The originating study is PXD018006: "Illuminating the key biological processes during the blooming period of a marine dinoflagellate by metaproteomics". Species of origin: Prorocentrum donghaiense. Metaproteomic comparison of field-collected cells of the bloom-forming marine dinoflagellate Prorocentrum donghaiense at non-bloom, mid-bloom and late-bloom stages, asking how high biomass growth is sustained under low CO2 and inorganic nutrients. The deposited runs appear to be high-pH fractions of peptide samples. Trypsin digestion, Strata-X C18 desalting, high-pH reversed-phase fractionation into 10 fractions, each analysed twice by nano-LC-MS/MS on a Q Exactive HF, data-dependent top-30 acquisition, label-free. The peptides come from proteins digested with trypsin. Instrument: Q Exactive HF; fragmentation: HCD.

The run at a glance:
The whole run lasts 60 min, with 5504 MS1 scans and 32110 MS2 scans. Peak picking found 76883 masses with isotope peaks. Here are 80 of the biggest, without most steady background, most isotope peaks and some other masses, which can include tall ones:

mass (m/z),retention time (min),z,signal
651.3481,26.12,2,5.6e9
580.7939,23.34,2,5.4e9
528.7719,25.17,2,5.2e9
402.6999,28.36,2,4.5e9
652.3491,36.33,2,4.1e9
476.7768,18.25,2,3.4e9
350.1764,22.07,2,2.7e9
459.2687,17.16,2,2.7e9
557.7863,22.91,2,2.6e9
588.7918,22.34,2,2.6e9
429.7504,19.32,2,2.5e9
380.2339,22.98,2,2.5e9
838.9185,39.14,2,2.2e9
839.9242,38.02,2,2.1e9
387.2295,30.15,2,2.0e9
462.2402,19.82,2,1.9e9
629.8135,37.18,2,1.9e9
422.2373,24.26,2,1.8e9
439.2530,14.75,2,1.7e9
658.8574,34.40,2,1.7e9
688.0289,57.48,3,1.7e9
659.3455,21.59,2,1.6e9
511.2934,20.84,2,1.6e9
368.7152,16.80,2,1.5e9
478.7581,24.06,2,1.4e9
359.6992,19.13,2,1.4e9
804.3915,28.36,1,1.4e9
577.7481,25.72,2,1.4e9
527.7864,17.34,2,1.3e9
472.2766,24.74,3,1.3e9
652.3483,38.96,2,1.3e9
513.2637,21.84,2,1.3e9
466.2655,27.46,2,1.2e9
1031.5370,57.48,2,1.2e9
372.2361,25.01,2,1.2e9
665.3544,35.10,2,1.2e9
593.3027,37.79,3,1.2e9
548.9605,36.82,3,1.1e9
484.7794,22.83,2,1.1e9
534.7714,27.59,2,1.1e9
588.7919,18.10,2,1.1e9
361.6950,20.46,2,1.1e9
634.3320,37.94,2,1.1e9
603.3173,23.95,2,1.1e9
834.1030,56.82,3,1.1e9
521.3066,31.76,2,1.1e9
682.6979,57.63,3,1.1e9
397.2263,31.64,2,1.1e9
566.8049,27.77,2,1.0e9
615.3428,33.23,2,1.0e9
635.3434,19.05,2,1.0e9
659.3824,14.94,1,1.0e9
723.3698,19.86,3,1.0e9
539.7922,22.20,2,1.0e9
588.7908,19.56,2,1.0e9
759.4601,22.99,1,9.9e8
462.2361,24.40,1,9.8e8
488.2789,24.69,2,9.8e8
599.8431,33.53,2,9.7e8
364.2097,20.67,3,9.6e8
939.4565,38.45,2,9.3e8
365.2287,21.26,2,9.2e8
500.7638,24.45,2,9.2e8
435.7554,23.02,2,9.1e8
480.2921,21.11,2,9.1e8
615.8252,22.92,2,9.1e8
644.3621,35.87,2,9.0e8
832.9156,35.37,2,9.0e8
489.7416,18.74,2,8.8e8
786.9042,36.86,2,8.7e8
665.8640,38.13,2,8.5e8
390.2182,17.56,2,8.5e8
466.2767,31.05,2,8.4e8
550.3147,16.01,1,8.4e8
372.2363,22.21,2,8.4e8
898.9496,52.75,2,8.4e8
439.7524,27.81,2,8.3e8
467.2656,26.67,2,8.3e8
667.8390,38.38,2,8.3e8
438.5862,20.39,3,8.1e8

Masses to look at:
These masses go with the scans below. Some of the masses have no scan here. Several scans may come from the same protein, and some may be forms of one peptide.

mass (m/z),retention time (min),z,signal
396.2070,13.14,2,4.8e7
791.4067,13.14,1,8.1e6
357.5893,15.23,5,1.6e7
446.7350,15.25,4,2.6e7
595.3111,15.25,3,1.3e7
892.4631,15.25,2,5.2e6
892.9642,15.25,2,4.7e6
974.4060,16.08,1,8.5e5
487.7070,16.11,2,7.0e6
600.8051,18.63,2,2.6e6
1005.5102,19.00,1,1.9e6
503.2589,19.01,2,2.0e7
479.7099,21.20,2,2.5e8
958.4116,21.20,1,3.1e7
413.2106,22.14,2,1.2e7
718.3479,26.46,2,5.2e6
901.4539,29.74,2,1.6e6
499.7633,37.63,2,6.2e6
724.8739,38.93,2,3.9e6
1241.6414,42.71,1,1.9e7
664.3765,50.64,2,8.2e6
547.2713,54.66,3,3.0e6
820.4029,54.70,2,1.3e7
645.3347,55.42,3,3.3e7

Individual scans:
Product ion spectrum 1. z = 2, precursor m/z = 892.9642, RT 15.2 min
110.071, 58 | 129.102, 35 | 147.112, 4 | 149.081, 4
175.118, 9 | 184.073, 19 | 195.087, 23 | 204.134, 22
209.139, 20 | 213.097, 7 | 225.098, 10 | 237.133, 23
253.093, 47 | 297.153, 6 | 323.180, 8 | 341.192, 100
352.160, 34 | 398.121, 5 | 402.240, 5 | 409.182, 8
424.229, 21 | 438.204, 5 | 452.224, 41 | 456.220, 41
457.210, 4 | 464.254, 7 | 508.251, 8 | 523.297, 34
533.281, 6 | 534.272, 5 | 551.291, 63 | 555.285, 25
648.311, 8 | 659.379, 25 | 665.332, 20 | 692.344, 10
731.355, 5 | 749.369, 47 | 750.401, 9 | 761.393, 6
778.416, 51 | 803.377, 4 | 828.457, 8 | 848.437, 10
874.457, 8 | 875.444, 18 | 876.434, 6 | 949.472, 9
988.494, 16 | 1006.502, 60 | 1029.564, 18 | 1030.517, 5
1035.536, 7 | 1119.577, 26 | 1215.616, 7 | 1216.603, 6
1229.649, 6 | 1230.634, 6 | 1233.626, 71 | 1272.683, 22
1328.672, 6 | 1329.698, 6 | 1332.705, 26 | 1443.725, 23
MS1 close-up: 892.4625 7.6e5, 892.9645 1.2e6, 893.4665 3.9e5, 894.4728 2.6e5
Likeliest peptide: AKDHVNLGTVGHVDHGK via the M+1 peak
Match confidence: confident
Other contenders: n/a
Source protein: Elongation factor Tu (PCOR1329_LOCUS44224, A0ABN9U0Z4, Prorocentrum cordatum)
Identified fragments: 147.11 is y(1)+ +K, 204.13 is y(2)+ +G, 341.19 is y(3)+ +H, 456.22 is y(4)+ +D, 555.29 is y(5)+ +V, 692.34 is y(6)+ +H, 749.37 is y(7)+ +G, 848.44 is y(8)+ +V, 949.47 is y(9)+ +T, 1006.50 is y(10)+ +G, 1119.58 is y(11)+ +L, 1233.63 is y(12)+ +N, 1332.71 is y(13)+ +V, 452.22 is b(4)+, 551.29 is b(5)+ +V, 665.33 is b(6)+ +N, 778.42 is b(7)+ +L, 1443.73 is b(14)+, 129.10 is y(1)-H2O+, 323.18 is y(3)-H2O+, 438.20 is y(4)-H2O+, 731.36 is y(7)-H2O+, 988.49 is y(10)-H2O+, 1215.62 is y(12)-H2O+, 1216.60 is y(12)-NH3+, 297.15 is b(3)-H2O+, 533.28 is b(5)-H2O+, 648.31 is b(6)-NH3+, 761.39 is b(7)-NH3+, 424.23 is a(4)+, 523.30 is a(5)+, 195.09 is int(GH), 209.14 is int(HV-CO), 225.10 is int(DH-CO), 237.13 is int(HV), 253.09 is int(DH), 352.16 is int(DHV), 409.18 is int(GHVD), 110.07 is imm. H

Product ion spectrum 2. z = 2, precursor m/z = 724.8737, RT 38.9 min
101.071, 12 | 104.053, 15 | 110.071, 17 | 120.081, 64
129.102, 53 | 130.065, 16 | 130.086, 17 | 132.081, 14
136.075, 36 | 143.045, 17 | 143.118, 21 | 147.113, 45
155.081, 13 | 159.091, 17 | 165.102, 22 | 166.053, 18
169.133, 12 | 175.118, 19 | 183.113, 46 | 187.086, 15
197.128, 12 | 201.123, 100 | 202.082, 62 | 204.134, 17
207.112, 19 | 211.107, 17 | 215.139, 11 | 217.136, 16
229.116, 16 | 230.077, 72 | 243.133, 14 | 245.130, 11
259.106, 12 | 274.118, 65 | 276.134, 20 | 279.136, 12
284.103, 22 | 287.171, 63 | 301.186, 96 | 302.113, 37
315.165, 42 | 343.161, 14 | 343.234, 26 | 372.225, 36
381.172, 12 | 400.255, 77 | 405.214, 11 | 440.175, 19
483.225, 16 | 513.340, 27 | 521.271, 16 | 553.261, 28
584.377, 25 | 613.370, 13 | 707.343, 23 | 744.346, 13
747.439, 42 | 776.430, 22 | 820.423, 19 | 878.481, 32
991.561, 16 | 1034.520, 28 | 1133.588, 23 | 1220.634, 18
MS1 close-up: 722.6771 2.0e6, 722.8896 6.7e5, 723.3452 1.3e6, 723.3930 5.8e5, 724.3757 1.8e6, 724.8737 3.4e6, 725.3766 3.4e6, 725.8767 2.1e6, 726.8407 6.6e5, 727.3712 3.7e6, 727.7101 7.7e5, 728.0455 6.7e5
Likeliest peptide: EVDNLMYAIGPVK
Match confidence: confident
Other contenders: n/a
Source protein: Uncharacterized protein (PCOR1329_LOCUS83085, A0ABN9YA23, Prorocentrum cordatum)
Identified fragments: 147.11 is y(1)+ +K, 343.23 is y(3)+ +PV, 400.26 is y(4)+ +G, 513.34 is y(5)+ +I, 584.38 is y(6)+ +A, 747.44 is y(7)+ +Y, 878.48 is y(8)+ +M, 991.56 is y(9)+ +L, 1220.63 is y(11)+ +DN, 229.12 is b(2)+ +EV, 129.10 is y(1)-H2O+, 130.09 is y(1)-NH3+, 211.11 is b(2)-H2O+, 440.18 is b(4)-H2O+, 553.26 is b(5)-H2O+, 201.12 is a(2)+, 343.16 is int(DNL), 405.21 is int(YAIG), 104.05 is imm. M, 136.08 is imm. Y

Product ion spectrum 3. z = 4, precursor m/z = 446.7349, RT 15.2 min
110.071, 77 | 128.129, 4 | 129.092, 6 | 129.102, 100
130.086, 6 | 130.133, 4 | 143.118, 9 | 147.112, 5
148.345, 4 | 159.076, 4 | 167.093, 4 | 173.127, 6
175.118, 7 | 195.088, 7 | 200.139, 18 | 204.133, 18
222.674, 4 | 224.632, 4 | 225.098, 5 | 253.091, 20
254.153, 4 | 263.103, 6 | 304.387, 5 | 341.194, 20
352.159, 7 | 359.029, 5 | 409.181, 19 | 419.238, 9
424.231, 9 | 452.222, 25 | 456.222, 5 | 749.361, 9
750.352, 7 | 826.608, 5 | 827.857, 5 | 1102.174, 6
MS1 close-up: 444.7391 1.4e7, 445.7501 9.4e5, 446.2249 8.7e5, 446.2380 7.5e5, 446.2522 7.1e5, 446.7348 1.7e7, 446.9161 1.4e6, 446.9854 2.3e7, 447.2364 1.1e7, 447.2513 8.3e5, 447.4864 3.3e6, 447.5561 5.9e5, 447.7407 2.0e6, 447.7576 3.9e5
Likeliest peptide: AKDHVNLGTVGHVDHGK
Match confidence: fairly confident
Other contenders: n/a
Source protein: Elongation factor Tu (PCOR1329_LOCUS44224, A0ABN9U0Z4, Prorocentrum cordatum)
Identified fragments: 147.11 is y(1)+ +K, 204.13 is y(2)+ +G, 341.19 is y(3)+ +H, 456.22 is y(4)+ +D, 749.36 is y(7)+ +GHV, 200.14 is b(2)+ +AK, 452.22 is b(4)+ +DH, 129.10 is y(1)-H2O+, 130.09 is y(1)-NH3+, 424.23 is a(4)+, 352.16 is int(DHV), 409.18 is int(GHVD), 110.07 is imm. H

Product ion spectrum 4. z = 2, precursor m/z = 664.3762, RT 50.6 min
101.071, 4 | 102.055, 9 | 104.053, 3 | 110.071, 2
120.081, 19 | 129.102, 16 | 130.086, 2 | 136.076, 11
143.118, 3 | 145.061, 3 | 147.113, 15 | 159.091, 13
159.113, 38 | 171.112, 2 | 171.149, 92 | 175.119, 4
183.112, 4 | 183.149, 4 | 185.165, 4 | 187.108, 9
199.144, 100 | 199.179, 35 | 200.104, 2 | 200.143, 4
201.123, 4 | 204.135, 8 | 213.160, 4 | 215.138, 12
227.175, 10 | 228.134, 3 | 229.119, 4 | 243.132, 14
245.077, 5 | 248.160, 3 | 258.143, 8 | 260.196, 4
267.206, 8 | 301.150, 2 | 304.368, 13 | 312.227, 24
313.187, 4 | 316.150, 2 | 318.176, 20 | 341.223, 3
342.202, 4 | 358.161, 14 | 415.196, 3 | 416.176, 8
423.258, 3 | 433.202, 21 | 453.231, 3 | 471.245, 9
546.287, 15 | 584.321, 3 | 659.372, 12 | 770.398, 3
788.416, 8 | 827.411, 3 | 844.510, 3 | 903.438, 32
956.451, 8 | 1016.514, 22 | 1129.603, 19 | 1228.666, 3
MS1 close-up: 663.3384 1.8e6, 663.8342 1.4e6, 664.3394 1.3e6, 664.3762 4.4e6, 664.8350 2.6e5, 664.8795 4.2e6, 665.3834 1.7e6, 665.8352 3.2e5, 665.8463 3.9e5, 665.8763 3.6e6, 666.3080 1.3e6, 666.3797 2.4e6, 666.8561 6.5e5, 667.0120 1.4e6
Likeliest peptide: VVLLDELLDNGK
Match confidence: confident
Other contenders: n/a
Source protein: Phosphoribosyltransferase domain-containing protein (PCOR1329_LOCUS26045, A0ABN9S8Q8, Prorocentrum cordatum)
Identified fragments: 147.11 is y(1)+ +K, 204.14 is y(2)+ +G, 318.18 is y(3)+ +N, 433.20 is y(4)+ +D, 546.29 is y(5)+ +L, 659.37 is y(6)+ +L, 788.42 is y(7)+ +E, 903.44 is y(8)+ +D, 1016.51 is y(9)+ +L, 1129.60 is y(10)+ +L, 1228.67 is y(11)+ +V, 199.14 is b(2)+ +VV, 312.23 is b(3)+ +L, 129.10 is y(1)-H2O+, 130.09 is y(1)-NH3+, 187.11 is y(2)-NH3+, 301.15 is y(3)-NH3+, 415.20 is y(4)-H2O+, 416.18 is y(4)-NH3+, 770.40 is y(7)-H2O+, 171.15 is a(2)+, 185.17 is int(VL-CO), 199.18 is int(LL-CO), 201.12 is int(LD-CO), 213.16 is int(VL), 215.14 is int(EL-CO), 227.18 is int(LL), 229.12 is int(LD), 243.13 is int(EL), 245.08 is int(DE), 342.20 is int(LLD), 358.16 is int(LDE), 471.25 is int(LLDE), 102.06 is imm. E

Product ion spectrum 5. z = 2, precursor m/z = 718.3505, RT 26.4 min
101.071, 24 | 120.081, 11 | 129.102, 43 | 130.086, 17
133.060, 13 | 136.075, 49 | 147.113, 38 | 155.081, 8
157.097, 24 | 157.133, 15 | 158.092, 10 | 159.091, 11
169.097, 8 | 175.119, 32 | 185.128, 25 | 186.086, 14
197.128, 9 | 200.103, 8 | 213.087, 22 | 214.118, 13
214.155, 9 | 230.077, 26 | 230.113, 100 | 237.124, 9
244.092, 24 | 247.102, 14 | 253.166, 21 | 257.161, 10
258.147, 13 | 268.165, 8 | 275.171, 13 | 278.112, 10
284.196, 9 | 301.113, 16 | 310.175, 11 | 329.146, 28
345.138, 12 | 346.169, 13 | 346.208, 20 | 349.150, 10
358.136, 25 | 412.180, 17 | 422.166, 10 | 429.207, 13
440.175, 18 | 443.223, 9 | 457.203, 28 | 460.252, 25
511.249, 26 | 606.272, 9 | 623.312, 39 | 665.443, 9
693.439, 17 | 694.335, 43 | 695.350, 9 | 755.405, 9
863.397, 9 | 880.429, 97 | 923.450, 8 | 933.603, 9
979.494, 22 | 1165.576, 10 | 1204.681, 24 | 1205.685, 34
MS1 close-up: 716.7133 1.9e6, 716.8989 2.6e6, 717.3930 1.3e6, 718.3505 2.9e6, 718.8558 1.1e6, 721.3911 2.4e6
Likeliest peptide: VGGDQVWAYNAQK
Match confidence: confident
Other contenders: n/a
Source protein: Reticulocyte-binding protein 2-like a (PCOR1329_LOCUS69283, A0ABN9WQX7, Prorocentrum cordatum)
Identified fragments: 147.11 is y(1)+ +K, 275.17 is y(2)+ +Q, 346.21 is y(3)+ +A, 460.25 is y(4)+ +N, 623.31 is y(5)+ +Y, 880.43 is y(7)+ +WA, 979.49 is y(8)+ +V, 157.10 is b(2)+ +VG, 214.12 is b(3)+ +G, 329.15 is b(4)+ +D, 457.20 is b(5)+ +Q, 130.09 is y(1)-NH3+, 257.16 is y(2)-H2O+, 258.15 is y(2)-NH3+, 443.22 is y(4)-NH3+, 863.40 is y(7)-NH3+, 440.18 is b(5)-NH3+, 129.10 is a(2)+, 429.21 is a(5)+, 230.08 is int(GGD), 301.11 is int(GDQ), 349.15 is int(AYN), 358.14 is int(GGDQ), 101.07 is imm. Q, 136.08 is imm. Y, 159.09 is imm. W

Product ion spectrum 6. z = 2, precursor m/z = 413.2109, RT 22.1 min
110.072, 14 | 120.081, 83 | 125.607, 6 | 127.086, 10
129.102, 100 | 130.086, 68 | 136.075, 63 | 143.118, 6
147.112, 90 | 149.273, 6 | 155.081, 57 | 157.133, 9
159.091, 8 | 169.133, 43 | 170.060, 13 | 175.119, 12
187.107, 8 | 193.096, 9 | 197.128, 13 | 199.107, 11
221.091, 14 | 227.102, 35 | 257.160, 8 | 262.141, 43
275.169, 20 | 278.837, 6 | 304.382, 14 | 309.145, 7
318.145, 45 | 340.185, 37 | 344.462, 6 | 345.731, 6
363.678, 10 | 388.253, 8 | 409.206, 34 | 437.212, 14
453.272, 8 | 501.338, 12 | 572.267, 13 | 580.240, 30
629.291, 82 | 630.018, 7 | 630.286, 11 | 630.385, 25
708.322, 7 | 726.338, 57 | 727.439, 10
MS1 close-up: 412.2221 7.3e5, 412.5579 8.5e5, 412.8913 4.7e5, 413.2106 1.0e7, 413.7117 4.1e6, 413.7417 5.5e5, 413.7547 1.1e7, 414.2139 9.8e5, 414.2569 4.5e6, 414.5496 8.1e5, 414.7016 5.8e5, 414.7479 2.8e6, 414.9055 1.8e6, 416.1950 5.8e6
Likeliest peptide: VPGYFDK
Match confidence: confident
Other contenders: n/a
Source protein: K Homology domain-containing protein (PCOR1329_LOCUS19138, A0ABN9RCR6, Prorocentrum cordatum)
Identified fragments: 147.11 is y(1)+ +K, 262.14 is y(2)+ +D, 409.21 is y(3)+ +F, 572.27 is y(4)+ +Y, 629.29 is y(5)+ +G, 726.34 is y(6)+ +P, 363.68 is y(6)++, 197.13 is b(2)+ +VP, 129.10 is y(1)-H2O+, 130.09 is y(1)-NH3+, 708.32 is y(6)-H2O+, 169.13 is a(2)+, 127.09 is int(PG-CO), 155.08 is int(PG), 193.10 is int(GY-CO), 221.09 is int(GY), 318.15 is int(PGY), 580.24 is int(PGYFD), 120.08 is imm. F, 136.08 is imm. Y

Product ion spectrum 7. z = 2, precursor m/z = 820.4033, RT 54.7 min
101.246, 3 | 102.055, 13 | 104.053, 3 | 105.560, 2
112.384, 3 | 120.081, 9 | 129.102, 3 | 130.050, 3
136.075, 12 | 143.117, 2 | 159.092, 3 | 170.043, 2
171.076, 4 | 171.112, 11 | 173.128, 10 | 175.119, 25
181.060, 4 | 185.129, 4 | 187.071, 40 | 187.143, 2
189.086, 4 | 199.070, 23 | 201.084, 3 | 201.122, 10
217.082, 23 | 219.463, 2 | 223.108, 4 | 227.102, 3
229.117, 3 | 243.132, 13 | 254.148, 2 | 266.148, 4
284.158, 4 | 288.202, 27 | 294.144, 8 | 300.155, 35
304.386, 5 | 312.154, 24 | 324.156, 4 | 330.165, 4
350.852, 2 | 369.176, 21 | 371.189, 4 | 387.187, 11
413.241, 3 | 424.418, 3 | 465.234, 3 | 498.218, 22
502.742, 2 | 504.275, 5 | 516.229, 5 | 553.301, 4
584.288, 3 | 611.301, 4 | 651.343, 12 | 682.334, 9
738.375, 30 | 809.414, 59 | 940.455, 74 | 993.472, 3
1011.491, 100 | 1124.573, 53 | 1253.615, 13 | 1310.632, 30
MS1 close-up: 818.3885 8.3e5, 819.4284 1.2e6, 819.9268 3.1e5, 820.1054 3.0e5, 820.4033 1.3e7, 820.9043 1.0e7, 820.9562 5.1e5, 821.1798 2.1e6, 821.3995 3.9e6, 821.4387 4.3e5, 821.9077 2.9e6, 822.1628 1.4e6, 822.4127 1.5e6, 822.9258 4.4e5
Likeliest peptide: ESLGELAMASFSELR
Match confidence: confident
Other contenders: n/a
Source protein: Protein translocase subunit SecA (PCOR1329_LOCUS881, A0ABN9P939, Prorocentrum cordatum)
Identified fragments: 175.12 is y(1)+ +R, 288.20 is y(2)+ +L, 504.28 is y(4)+ +SE, 651.34 is y(5)+ +F, 738.38 is y(6)+ +S, 809.41 is y(7)+ +A, 940.46 is y(8)+ +M, 1011.49 is y(9)+ +A, 1124.57 is y(10)+ +L, 1253.62 is y(11)+ +E, 1310.63 is y(12)+ +G, 217.08 is b(2)+ +ES, 330.17 is b(3)+ +L, 387.19 is b(4)+ +G, 516.23 is b(5)+ +E, 993.47 is y(9)-H2O+, 199.07 is b(2)-H2O+, 312.15 is b(3)-H2O+, 369.18 is b(4)-H2O+, 498.22 is b(5)-H2O+, 611.30 is b(6)-H2O+, 682.33 is b(7)-H2O+, 102.06 is a(1)+, 189.09 is a(2)+, 143.12 is int(LG-CO), 171.11 is int(LG), 173.13 is int(SL-CO), 185.13 is int(LA), 187.07 is int(GE), 201.12 is int(SL), 243.13 is int(EL), 300.16 is int(LGE), 371.19 is int(GELA), 413.24 is int(LGEL), 104.05 is imm. M, 120.08 is imm. F

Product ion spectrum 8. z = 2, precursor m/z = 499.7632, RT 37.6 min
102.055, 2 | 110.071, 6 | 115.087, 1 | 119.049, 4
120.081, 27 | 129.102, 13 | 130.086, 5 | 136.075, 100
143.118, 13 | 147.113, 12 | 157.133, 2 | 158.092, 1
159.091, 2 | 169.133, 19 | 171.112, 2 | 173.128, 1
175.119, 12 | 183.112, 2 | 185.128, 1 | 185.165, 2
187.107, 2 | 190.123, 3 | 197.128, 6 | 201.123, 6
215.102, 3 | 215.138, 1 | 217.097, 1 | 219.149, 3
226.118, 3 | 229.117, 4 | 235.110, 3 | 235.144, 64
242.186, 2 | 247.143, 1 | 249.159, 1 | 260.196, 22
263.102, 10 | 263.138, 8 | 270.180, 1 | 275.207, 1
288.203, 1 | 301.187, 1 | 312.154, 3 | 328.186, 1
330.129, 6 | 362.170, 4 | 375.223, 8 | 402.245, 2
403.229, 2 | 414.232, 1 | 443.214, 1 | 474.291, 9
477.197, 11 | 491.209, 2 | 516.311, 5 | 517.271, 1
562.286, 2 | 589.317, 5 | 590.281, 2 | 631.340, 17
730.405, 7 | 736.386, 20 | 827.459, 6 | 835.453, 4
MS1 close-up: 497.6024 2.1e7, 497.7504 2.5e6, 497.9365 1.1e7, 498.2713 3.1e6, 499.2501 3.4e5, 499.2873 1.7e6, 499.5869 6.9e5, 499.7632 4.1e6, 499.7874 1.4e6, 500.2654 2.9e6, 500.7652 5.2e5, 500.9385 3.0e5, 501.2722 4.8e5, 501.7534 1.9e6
Likeliest peptide: YVFDVDLK
Match confidence: confident
Other contenders: n/a
Source protein: Uncharacterized protein (PCOR1329_LOCUS72106, A0ABN9WZR1, Prorocentrum cordatum)
Identified fragments: 147.11 is y(1)+ +K, 260.20 is y(2)+ +L, 375.22 is y(3)+ +D, 474.29 is y(4)+ +V, 589.32 is y(5)+ +D, 736.39 is y(6)+ +F, 835.45 is y(7)+ +V, 263.14 is b(2)+ +YV, 129.10 is y(1)-H2O+, 130.09 is y(1)-NH3+, 242.19 is y(2)-H2O+, 235.14 is a(2)+, 187.11 is int(DV-CO), 201.12 is int(DL-CO), 215.10 is int(DV), 219.15 is int(VF-CO), 229.12 is int(DL), 247.14 is int(VF), 263.10 is int(FD), 328.19 is int(VDL), 330.13 is int(DVD), 362.17 is int(VFD), 443.21 is int(DVDL), 477.20 is int(FDVD), 120.08 is imm. F, 136.08 is imm. Y

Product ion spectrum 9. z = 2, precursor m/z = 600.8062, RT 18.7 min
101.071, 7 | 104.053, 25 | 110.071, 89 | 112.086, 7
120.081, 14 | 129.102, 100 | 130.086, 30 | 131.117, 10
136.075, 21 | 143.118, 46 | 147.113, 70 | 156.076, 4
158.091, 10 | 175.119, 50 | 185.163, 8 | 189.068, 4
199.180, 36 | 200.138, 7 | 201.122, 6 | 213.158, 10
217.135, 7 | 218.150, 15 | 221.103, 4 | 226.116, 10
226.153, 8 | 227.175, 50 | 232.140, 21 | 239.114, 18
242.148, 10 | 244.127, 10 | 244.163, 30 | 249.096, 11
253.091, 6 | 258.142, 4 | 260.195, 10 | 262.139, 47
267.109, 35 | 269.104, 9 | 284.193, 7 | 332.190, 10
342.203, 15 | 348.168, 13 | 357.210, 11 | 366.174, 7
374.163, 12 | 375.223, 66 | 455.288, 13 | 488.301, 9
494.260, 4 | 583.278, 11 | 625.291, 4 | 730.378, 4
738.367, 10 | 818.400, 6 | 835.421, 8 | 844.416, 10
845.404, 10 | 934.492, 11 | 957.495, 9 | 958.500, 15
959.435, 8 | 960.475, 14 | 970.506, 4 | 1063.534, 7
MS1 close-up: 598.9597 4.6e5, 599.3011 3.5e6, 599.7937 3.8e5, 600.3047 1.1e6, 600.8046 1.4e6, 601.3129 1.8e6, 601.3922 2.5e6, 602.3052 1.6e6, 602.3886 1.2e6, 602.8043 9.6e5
Likeliest peptide: HEVTTGLMNAK
Match confidence: confident
Other contenders: n/a
Source protein: Polypeptide N-acetylgalactosaminyltransferase (PCOR1329_LOCUS41171, A0ABN9TQ17, Prorocentrum cordatum)
Identified fragments: 147.11 is y(1)+ +K, 218.15 is y(2)+ +A, 332.19 is y(3)+ +N, 835.42 is y(8)+, 934.49 is y(9)+ +V, 1063.53 is y(10)+ +E, 267.11 is b(2)+ +HE, 366.17 is b(3)+ +V, 625.29 is b(6)+ +TTG, 738.37 is b(7)+ +L, 129.10 is y(1)-H2O+, 130.09 is y(1)-NH3+, 200.14 is y(2)-H2O+, 201.12 is y(2)-NH3+, 818.40 is y(8)-NH3+, 249.10 is b(2)-H2O+, 348.17 is b(3)-H2O+, 239.11 is a(2)+, 104.05 is imm. M, 110.07 is imm. H

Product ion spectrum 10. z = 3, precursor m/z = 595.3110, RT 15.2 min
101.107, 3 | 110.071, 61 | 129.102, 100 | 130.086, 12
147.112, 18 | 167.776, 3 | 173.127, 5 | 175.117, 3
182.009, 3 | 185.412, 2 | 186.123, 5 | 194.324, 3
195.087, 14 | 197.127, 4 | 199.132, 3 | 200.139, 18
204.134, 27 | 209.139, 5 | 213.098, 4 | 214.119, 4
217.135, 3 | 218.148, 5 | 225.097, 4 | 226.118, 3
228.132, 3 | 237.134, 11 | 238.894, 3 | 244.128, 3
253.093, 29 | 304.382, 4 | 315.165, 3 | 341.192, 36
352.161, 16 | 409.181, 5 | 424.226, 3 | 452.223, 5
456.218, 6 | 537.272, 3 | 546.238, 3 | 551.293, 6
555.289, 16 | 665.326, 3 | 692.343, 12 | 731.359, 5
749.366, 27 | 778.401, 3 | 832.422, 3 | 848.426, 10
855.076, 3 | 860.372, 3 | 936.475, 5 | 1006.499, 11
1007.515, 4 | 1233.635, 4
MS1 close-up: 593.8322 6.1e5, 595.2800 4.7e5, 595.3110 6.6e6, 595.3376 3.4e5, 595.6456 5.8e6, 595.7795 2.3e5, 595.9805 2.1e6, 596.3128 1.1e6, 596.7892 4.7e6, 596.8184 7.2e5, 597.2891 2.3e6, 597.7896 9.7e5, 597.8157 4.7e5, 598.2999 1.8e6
The same neutral mass as scan 3, in a different charge state and at about the same time. The peaks in common include that scan's b(2)+, b(4)+, y(1)+, y(2)+, y(3)+, y(4)+ and y(7)+.
Likeliest peptide: AKDHVNLGTVGHVDHGK
Match confidence: confident
Other contenders: n/a
Source protein: Elongation factor Tu (PCOR1329_LOCUS44224, A0ABN9U0Z4, Prorocentrum cordatum)
Identified fragments: 147.11 is y(1)+ +K, 204.13 is y(2)+ +G, 341.19 is y(3)+ +H, 456.22 is y(4)+ +D, 555.29 is y(5)+ +V, 692.34 is y(6)+ +H, 749.37 is y(7)+ +G, 848.43 is y(8)+ +V, 1006.50 is y(10)+ +GT, 1233.64 is y(12)+ +NL, 200.14 is b(2)+ +AK, 315.17 is b(3)+ +D, 452.22 is b(4)+ +H, 551.29 is b(5)+ +V, 665.33 is b(6)+ +N, 936.48 is b(9)+ +LGT, 129.10 is y(1)-H2O+, 130.09 is y(1)-NH3+, 186.12 is y(2)-H2O+, 537.27 is y(5)-H2O+, 731.36 is y(7)-H2O+, 424.23 is a(4)+, 195.09 is int(GH), 209.14 is int(HV-CO), 214.12 is int(VN), 225.10 is int(DH-CO), 228.13 is int(NL), 237.13 is int(HV), 244.13 is int(KD), 253.09 is int(DH), 352.16 is int(DHV), 409.18 is int(GHVD), 101.11 is imm. K, 110.07 is imm. H

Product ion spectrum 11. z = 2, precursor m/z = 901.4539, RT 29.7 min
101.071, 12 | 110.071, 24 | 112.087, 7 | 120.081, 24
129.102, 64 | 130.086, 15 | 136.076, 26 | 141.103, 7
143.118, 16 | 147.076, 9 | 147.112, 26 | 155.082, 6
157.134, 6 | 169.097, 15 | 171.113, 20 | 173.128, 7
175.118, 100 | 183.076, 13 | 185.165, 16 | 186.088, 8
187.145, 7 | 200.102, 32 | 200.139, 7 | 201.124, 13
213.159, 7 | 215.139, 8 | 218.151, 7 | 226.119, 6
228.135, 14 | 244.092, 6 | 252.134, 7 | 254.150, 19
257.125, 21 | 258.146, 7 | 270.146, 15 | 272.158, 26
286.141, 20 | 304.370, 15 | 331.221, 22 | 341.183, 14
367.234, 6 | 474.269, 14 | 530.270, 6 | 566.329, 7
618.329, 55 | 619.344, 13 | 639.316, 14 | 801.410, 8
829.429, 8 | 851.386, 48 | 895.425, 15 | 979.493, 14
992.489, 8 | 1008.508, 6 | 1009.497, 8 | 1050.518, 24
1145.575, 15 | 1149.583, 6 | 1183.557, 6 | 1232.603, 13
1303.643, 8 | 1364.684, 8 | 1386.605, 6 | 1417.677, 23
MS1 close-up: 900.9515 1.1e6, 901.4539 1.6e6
Likeliest peptide: GITINASHIEYETPTR
Match confidence: confident
Other contenders: n/a
Source protein: Elongation factor Tu (PCOR1329_LOCUS44224, A0ABN9U0Z4, Prorocentrum cordatum)
Identified fragments: 175.12 is y(1)+ +R, 474.27 is y(4)+ +TPT, 895.43 is y(7)+ +EYE, 1008.51 is y(8)+ +I, 1145.58 is y(9)+ +H, 1232.60 is y(10)+ +S, 1303.64 is y(11)+ +A, 1417.68 is y(12)+ +N, 171.11 is b(2)+ +GI, 272.16 is b(3)+ +T, 254.15 is b(3)-H2O+, 367.23 is b(4)-H2O+, 143.12 is a(2)+, 110.07 is imm. H, 112.09 is imm. R-NH3, 136.08 is imm. Y

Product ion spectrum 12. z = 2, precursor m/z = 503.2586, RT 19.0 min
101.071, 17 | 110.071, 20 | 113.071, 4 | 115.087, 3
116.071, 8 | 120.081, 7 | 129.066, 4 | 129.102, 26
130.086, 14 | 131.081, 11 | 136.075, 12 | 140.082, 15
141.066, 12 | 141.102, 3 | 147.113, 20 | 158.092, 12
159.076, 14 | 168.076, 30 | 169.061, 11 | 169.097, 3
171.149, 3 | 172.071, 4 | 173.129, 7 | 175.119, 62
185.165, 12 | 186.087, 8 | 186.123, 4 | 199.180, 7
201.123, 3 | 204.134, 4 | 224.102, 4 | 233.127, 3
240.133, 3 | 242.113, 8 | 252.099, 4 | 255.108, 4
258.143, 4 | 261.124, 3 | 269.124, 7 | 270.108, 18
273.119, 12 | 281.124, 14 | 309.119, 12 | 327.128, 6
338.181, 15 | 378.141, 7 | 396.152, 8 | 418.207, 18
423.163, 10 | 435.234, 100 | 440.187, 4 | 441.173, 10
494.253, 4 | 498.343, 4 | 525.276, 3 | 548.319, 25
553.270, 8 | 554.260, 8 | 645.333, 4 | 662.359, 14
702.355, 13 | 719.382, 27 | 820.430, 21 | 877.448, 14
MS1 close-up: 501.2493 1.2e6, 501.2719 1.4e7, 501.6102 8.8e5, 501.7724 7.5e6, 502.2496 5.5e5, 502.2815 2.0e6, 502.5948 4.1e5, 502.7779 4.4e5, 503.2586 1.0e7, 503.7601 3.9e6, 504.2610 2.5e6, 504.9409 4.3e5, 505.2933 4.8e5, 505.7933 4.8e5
Likeliest peptide: QGTGNLPYR
Match confidence: confident
Other contenders: n/a
Source protein: JmjC domain-containing protein (PCOR1329_LOCUS82598, A0ABN9Y509, Prorocentrum cordatum)
Identified fragments: 175.12 is y(1)+ +R, 338.18 is y(2)+ +Y, 435.23 is y(3)+ +P, 548.32 is y(4)+ +L, 662.36 is y(5)+ +N, 719.38 is y(6)+ +G, 820.43 is y(7)+ +T, 877.45 is y(8)+ +G, 186.09 is b(2)+ +QG, 418.21 is y(3)-NH3+, 645.33 is y(5)-NH3+, 702.36 is y(6)-NH3+, 168.08 is b(2)-H2O+, 169.06 is b(2)-NH3+, 269.12 is b(3)-H2O+, 270.11 is b(3)-NH3+, 327.13 is b(4)-NH3+, 440.19 is b(5)-H2O+, 441.17 is b(5)-NH3+, 553.27 is b(6)-H2O+, 554.26 is b(6)-NH3+, 101.07 is a(1)+, 158.09 is a(2)+, 494.25 is precursor-H2O++, 131.08 is int(GT-CO), 141.07 is int(GT-H2O), 159.08 is int(GT), 172.07 is int(GN), 233.13 is int(PY-CO), 255.11 is int(TGN-H2O), 261.12 is int(PY), 273.12 is int(TGN), 136.08 is imm. Y

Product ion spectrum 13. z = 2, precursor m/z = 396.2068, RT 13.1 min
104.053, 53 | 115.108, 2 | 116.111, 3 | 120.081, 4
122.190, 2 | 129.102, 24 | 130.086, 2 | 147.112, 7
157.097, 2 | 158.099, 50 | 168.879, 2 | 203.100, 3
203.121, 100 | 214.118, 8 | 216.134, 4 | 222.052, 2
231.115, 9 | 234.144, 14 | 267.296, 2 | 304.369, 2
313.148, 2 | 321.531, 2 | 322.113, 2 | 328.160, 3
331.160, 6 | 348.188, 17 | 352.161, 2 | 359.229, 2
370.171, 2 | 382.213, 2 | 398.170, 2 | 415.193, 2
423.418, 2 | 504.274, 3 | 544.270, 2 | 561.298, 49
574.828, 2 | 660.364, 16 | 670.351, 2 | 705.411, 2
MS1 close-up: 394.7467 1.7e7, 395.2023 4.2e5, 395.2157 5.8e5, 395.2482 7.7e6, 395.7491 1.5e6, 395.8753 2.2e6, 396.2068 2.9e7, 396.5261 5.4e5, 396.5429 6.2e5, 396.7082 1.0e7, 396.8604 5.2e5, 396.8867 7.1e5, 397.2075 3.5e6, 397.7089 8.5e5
Likeliest peptide: MVGGVNSK
Match confidence: confident
Other contenders: n/a
Source protein: CoA-binding domain-containing protein (PCOR1329_LOCUS10561, A0ABN9QFB8, Prorocentrum cordatum)
Identified fragments: 147.11 is y(1)+ +K, 234.14 is y(2)+ +S, 348.19 is y(3)+ +N, 504.27 is y(5)+ +GV, 561.30 is y(6)+ +G, 660.36 is y(7)+ +V, 231.12 is b(2)+ +MV, 129.10 is y(1)-H2O+, 130.09 is y(1)-NH3+, 216.13 is y(2)-H2O+, 331.16 is y(3)-NH3+, 544.27 is y(6)-NH3+, 203.12 is a(2)+, 157.10 is int(VG), 214.12 is int(VN), 328.16 is int(GGVN), 104.05 is imm. M

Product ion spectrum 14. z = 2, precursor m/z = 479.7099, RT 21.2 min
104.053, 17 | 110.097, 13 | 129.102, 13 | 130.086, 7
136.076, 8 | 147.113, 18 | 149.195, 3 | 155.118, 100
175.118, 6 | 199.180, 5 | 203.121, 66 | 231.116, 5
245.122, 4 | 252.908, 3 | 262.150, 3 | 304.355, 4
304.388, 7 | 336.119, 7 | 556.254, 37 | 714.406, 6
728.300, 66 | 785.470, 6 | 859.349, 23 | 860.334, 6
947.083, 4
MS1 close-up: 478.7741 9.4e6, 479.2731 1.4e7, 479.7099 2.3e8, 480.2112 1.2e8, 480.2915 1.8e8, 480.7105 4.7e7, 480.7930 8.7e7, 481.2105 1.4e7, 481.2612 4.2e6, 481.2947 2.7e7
Likeliest peptide: VMGDYMSR
Match confidence: confident
Other contenders: n/a
Source protein: Uncharacterized protein (PCOR1329_LOCUS73624, A0ABN9X5G5, Prorocentrum cordatum)
Identified fragments: 175.12 is y(1)+ +R, 262.15 is y(2)+ +S, 556.25 is y(4)+ +YM, 728.30 is y(6)+ +GD, 859.35 is y(7)+ +M, 231.12 is b(2)+ +VM, 245.12 is y(2)-NH3+, 203.12 is a(2)+, 336.12 is int(GDY), 104.05 is imm. M, 136.08 is imm. Y

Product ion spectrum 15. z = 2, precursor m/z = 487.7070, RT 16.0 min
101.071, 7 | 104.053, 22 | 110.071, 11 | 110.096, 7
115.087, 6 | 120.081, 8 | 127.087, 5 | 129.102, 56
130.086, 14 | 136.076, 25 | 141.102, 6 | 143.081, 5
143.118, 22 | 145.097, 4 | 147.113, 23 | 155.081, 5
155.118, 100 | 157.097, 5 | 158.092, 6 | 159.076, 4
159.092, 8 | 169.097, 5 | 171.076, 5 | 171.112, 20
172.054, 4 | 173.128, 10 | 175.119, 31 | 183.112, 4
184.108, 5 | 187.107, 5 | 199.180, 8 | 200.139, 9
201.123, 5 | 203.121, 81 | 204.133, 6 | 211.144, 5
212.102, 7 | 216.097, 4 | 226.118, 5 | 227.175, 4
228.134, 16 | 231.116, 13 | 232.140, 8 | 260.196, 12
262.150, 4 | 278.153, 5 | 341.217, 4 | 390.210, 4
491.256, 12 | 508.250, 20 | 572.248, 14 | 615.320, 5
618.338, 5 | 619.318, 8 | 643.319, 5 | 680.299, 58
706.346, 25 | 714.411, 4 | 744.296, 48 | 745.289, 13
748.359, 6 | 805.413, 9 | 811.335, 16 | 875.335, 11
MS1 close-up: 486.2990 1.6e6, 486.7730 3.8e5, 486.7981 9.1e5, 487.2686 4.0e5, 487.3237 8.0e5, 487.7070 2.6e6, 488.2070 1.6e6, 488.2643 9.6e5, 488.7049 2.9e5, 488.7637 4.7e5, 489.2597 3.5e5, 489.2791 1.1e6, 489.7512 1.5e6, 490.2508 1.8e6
Compared with scan 14, this peptide measures about 15.99 Da heavier. Recurring here: that scan's b(2)+, y(1)+ and y(2)+. Moved by the same mass: scan 14's y(4)+ to 572.25, y(6)+ to 744.30, y(7)+ to 875.34.
Likeliest peptide: VMGDYM[Oxidation]SR
Match confidence: confident
Other contenders: n/a
Source protein: Uncharacterized protein (PCOR1329_LOCUS73624, A0ABN9X5G5, Prorocentrum cordatum)
Identified fragments: 175.12 is y(1)+ +R, 262.15 is y(2)+ +S, 572.25 is y(4)+ +YM[Oxidation], 744.30 is y(6)+ +GD, 875.34 is y(7)+ +M, 231.12 is b(2)+ +VM, 158.09 is y(1)-NH3+, 508.25 is y(4)-CH4SO+, 680.30 is y(6)-CH4SO+, 811.34 is y(7)-CH4SO+, 203.12 is a(2)+, 104.05 is imm. M, 136.08 is imm. Y

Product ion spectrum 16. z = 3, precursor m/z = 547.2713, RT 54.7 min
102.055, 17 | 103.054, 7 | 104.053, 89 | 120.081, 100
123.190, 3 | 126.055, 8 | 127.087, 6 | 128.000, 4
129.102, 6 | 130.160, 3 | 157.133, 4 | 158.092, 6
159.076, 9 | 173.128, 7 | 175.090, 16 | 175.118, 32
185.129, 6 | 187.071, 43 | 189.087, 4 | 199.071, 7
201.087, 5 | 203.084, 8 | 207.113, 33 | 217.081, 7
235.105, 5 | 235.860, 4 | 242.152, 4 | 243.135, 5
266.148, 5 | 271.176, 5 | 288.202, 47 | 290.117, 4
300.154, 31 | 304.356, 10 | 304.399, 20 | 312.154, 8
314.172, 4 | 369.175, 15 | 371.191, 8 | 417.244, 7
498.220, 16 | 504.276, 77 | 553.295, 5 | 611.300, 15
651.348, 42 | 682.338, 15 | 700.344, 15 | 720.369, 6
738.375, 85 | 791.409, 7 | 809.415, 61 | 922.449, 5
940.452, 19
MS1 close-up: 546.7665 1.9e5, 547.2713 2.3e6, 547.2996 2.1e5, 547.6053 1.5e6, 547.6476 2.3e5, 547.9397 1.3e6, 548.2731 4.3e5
Same neutral mass as scan 7, in a different charge state and at about the same time. Shared peaks include scan 7's b(2)+, y(1)+, y(2)+, y(4)+, y(5)+, y(6)+, y(7)+ and y(8)+.
Likeliest peptide: ESLGELAMASFSELR
Match confidence: confident
Other contenders: n/a
Source protein: Protein translocase subunit SecA (PCOR1329_LOCUS881, A0ABN9P939, Prorocentrum cordatum)
Identified fragments: 175.12 is y(1)+ +R, 288.20 is y(2)+ +L, 417.24 is y(3)+ +E, 504.28 is y(4)+ +S, 651.35 is y(5)+ +F, 738.38 is y(6)+ +S, 809.42 is y(7)+ +A, 940.45 is y(8)+ +M, 217.08 is b(2)+ +ES, 700.34 is b(7)+, 158.09 is y(1)-NH3+, 271.18 is y(2)-NH3+, 720.37 is y(6)-H2O+, 791.41 is y(7)-H2O+, 922.45 is y(8)-H2O+, 199.07 is b(2)-H2O+, 312.15 is b(3)-H2O+, 369.18 is b(4)-H2O+, 498.22 is b(5)-H2O+, 611.30 is b(6)-H2O+, 682.34 is b(7)-H2O+, 102.06 is a(1)+, 189.09 is a(2)+, 157.13 is int(LA-CO), 159.08 is int(AS), 175.09 is int(AM-CO), 185.13 is int(LA), 187.07 is int(GE), 203.08 is int(AM), 207.11 is int(SF-CO), 235.11 is int(SF), 243.14 is int(EL), 290.12 is int(MAS), 300.15 is int(LGE), 314.17 is int(ELA), 371.19 is int(GELA), 104.05 is imm. M, 120.08 is imm. F

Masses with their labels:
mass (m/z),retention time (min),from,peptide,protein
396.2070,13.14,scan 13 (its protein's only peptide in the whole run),MVGGVNSK,CoA-binding domain-containing protein (A0ABN9QFB8) (rests on one peptide)
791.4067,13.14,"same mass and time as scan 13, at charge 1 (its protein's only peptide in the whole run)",MVGGVNSK,CoA-binding domain-containing protein (A0ABN9QFB8) (rests on one peptide)
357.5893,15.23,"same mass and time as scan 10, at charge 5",AKDHVNLGTVGHVDHGK,Elongation factor Tu (A0ABN9U0Z4)
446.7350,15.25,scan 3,AKDHVNLGTVGHVDHGK,Elongation factor Tu (A0ABN9U0Z4)
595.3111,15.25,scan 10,AKDHVNLGTVGHVDHGK,Elongation factor Tu (A0ABN9U0Z4)
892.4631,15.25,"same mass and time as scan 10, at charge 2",AKDHVNLGTVGHVDHGK,Elongation factor Tu (A0ABN9U0Z4)
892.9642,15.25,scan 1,AKDHVNLGTVGHVDHGK via the M+1 peak,Elongation factor Tu (A0ABN9U0Z4)
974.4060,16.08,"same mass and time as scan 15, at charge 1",VMGDYM[Oxidation]SR,Uncharacterized protein (A0ABN9X5G5)
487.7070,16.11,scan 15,VMGDYM[Oxidation]SR,Uncharacterized protein (A0ABN9X5G5)
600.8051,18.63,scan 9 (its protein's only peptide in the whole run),HEVTTGLMNAK,Polypeptide N-acetylgalactosaminyltransferase (A0ABN9TQ17) (rests on one peptide)
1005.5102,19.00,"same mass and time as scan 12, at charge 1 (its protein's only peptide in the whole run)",QGTGNLPYR,JmjC domain-containing protein (A0ABN9Y509) (rests on one peptide)
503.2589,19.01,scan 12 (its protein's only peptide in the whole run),QGTGNLPYR,JmjC domain-containing protein (A0ABN9Y509) (rests on one peptide)
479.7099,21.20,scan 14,VMGDYMSR,Uncharacterized protein (A0ABN9X5G5)
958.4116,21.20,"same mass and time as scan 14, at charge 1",VMGDYMSR,Uncharacterized protein (A0ABN9X5G5)
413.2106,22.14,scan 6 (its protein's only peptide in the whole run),VPGYFDK,K Homology domain-containing protein (A0ABN9RCR6) (rests on one peptide)
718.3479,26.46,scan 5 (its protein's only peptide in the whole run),VGGDQVWAYNAQK,Reticulocyte-binding protein 2-like a (A0ABN9WQX7) (rests on one peptide)
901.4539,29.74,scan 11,GITINASHIEYETPTR,Elongation factor Tu (A0ABN9U0Z4)
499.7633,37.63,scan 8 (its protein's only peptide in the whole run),YVFDVDLK,Uncharacterized protein (A0ABN9WZR1) (rests on one peptide)
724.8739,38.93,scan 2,EVDNLMYAIGPVK,Uncharacterized protein (A0ABN9YA23)
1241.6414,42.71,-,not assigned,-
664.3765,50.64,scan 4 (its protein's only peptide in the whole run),VVLLDELLDNGK,Phosphoribosyltransferase domain-containing protein (A0ABN9S8Q8) (rests on one peptide)
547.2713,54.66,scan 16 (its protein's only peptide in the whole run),ESLGELAMASFSELR,Protein translocase subunit SecA (A0ABN9P939) (rests on one peptide)
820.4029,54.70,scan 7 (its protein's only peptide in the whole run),ESLGELAMASFSELR,Protein translocase subunit SecA (A0ABN9P939) (rests on one peptide)
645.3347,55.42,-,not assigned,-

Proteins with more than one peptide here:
- Scans 1, 3, 10 and 11: 2 peptides of Elongation factor Tu (PCOR1329_LOCUS44224, A0ABN9U0Z4, Prorocentrum cordatum). These scans cover residues 78-94 and 132-147 of its 481 residues.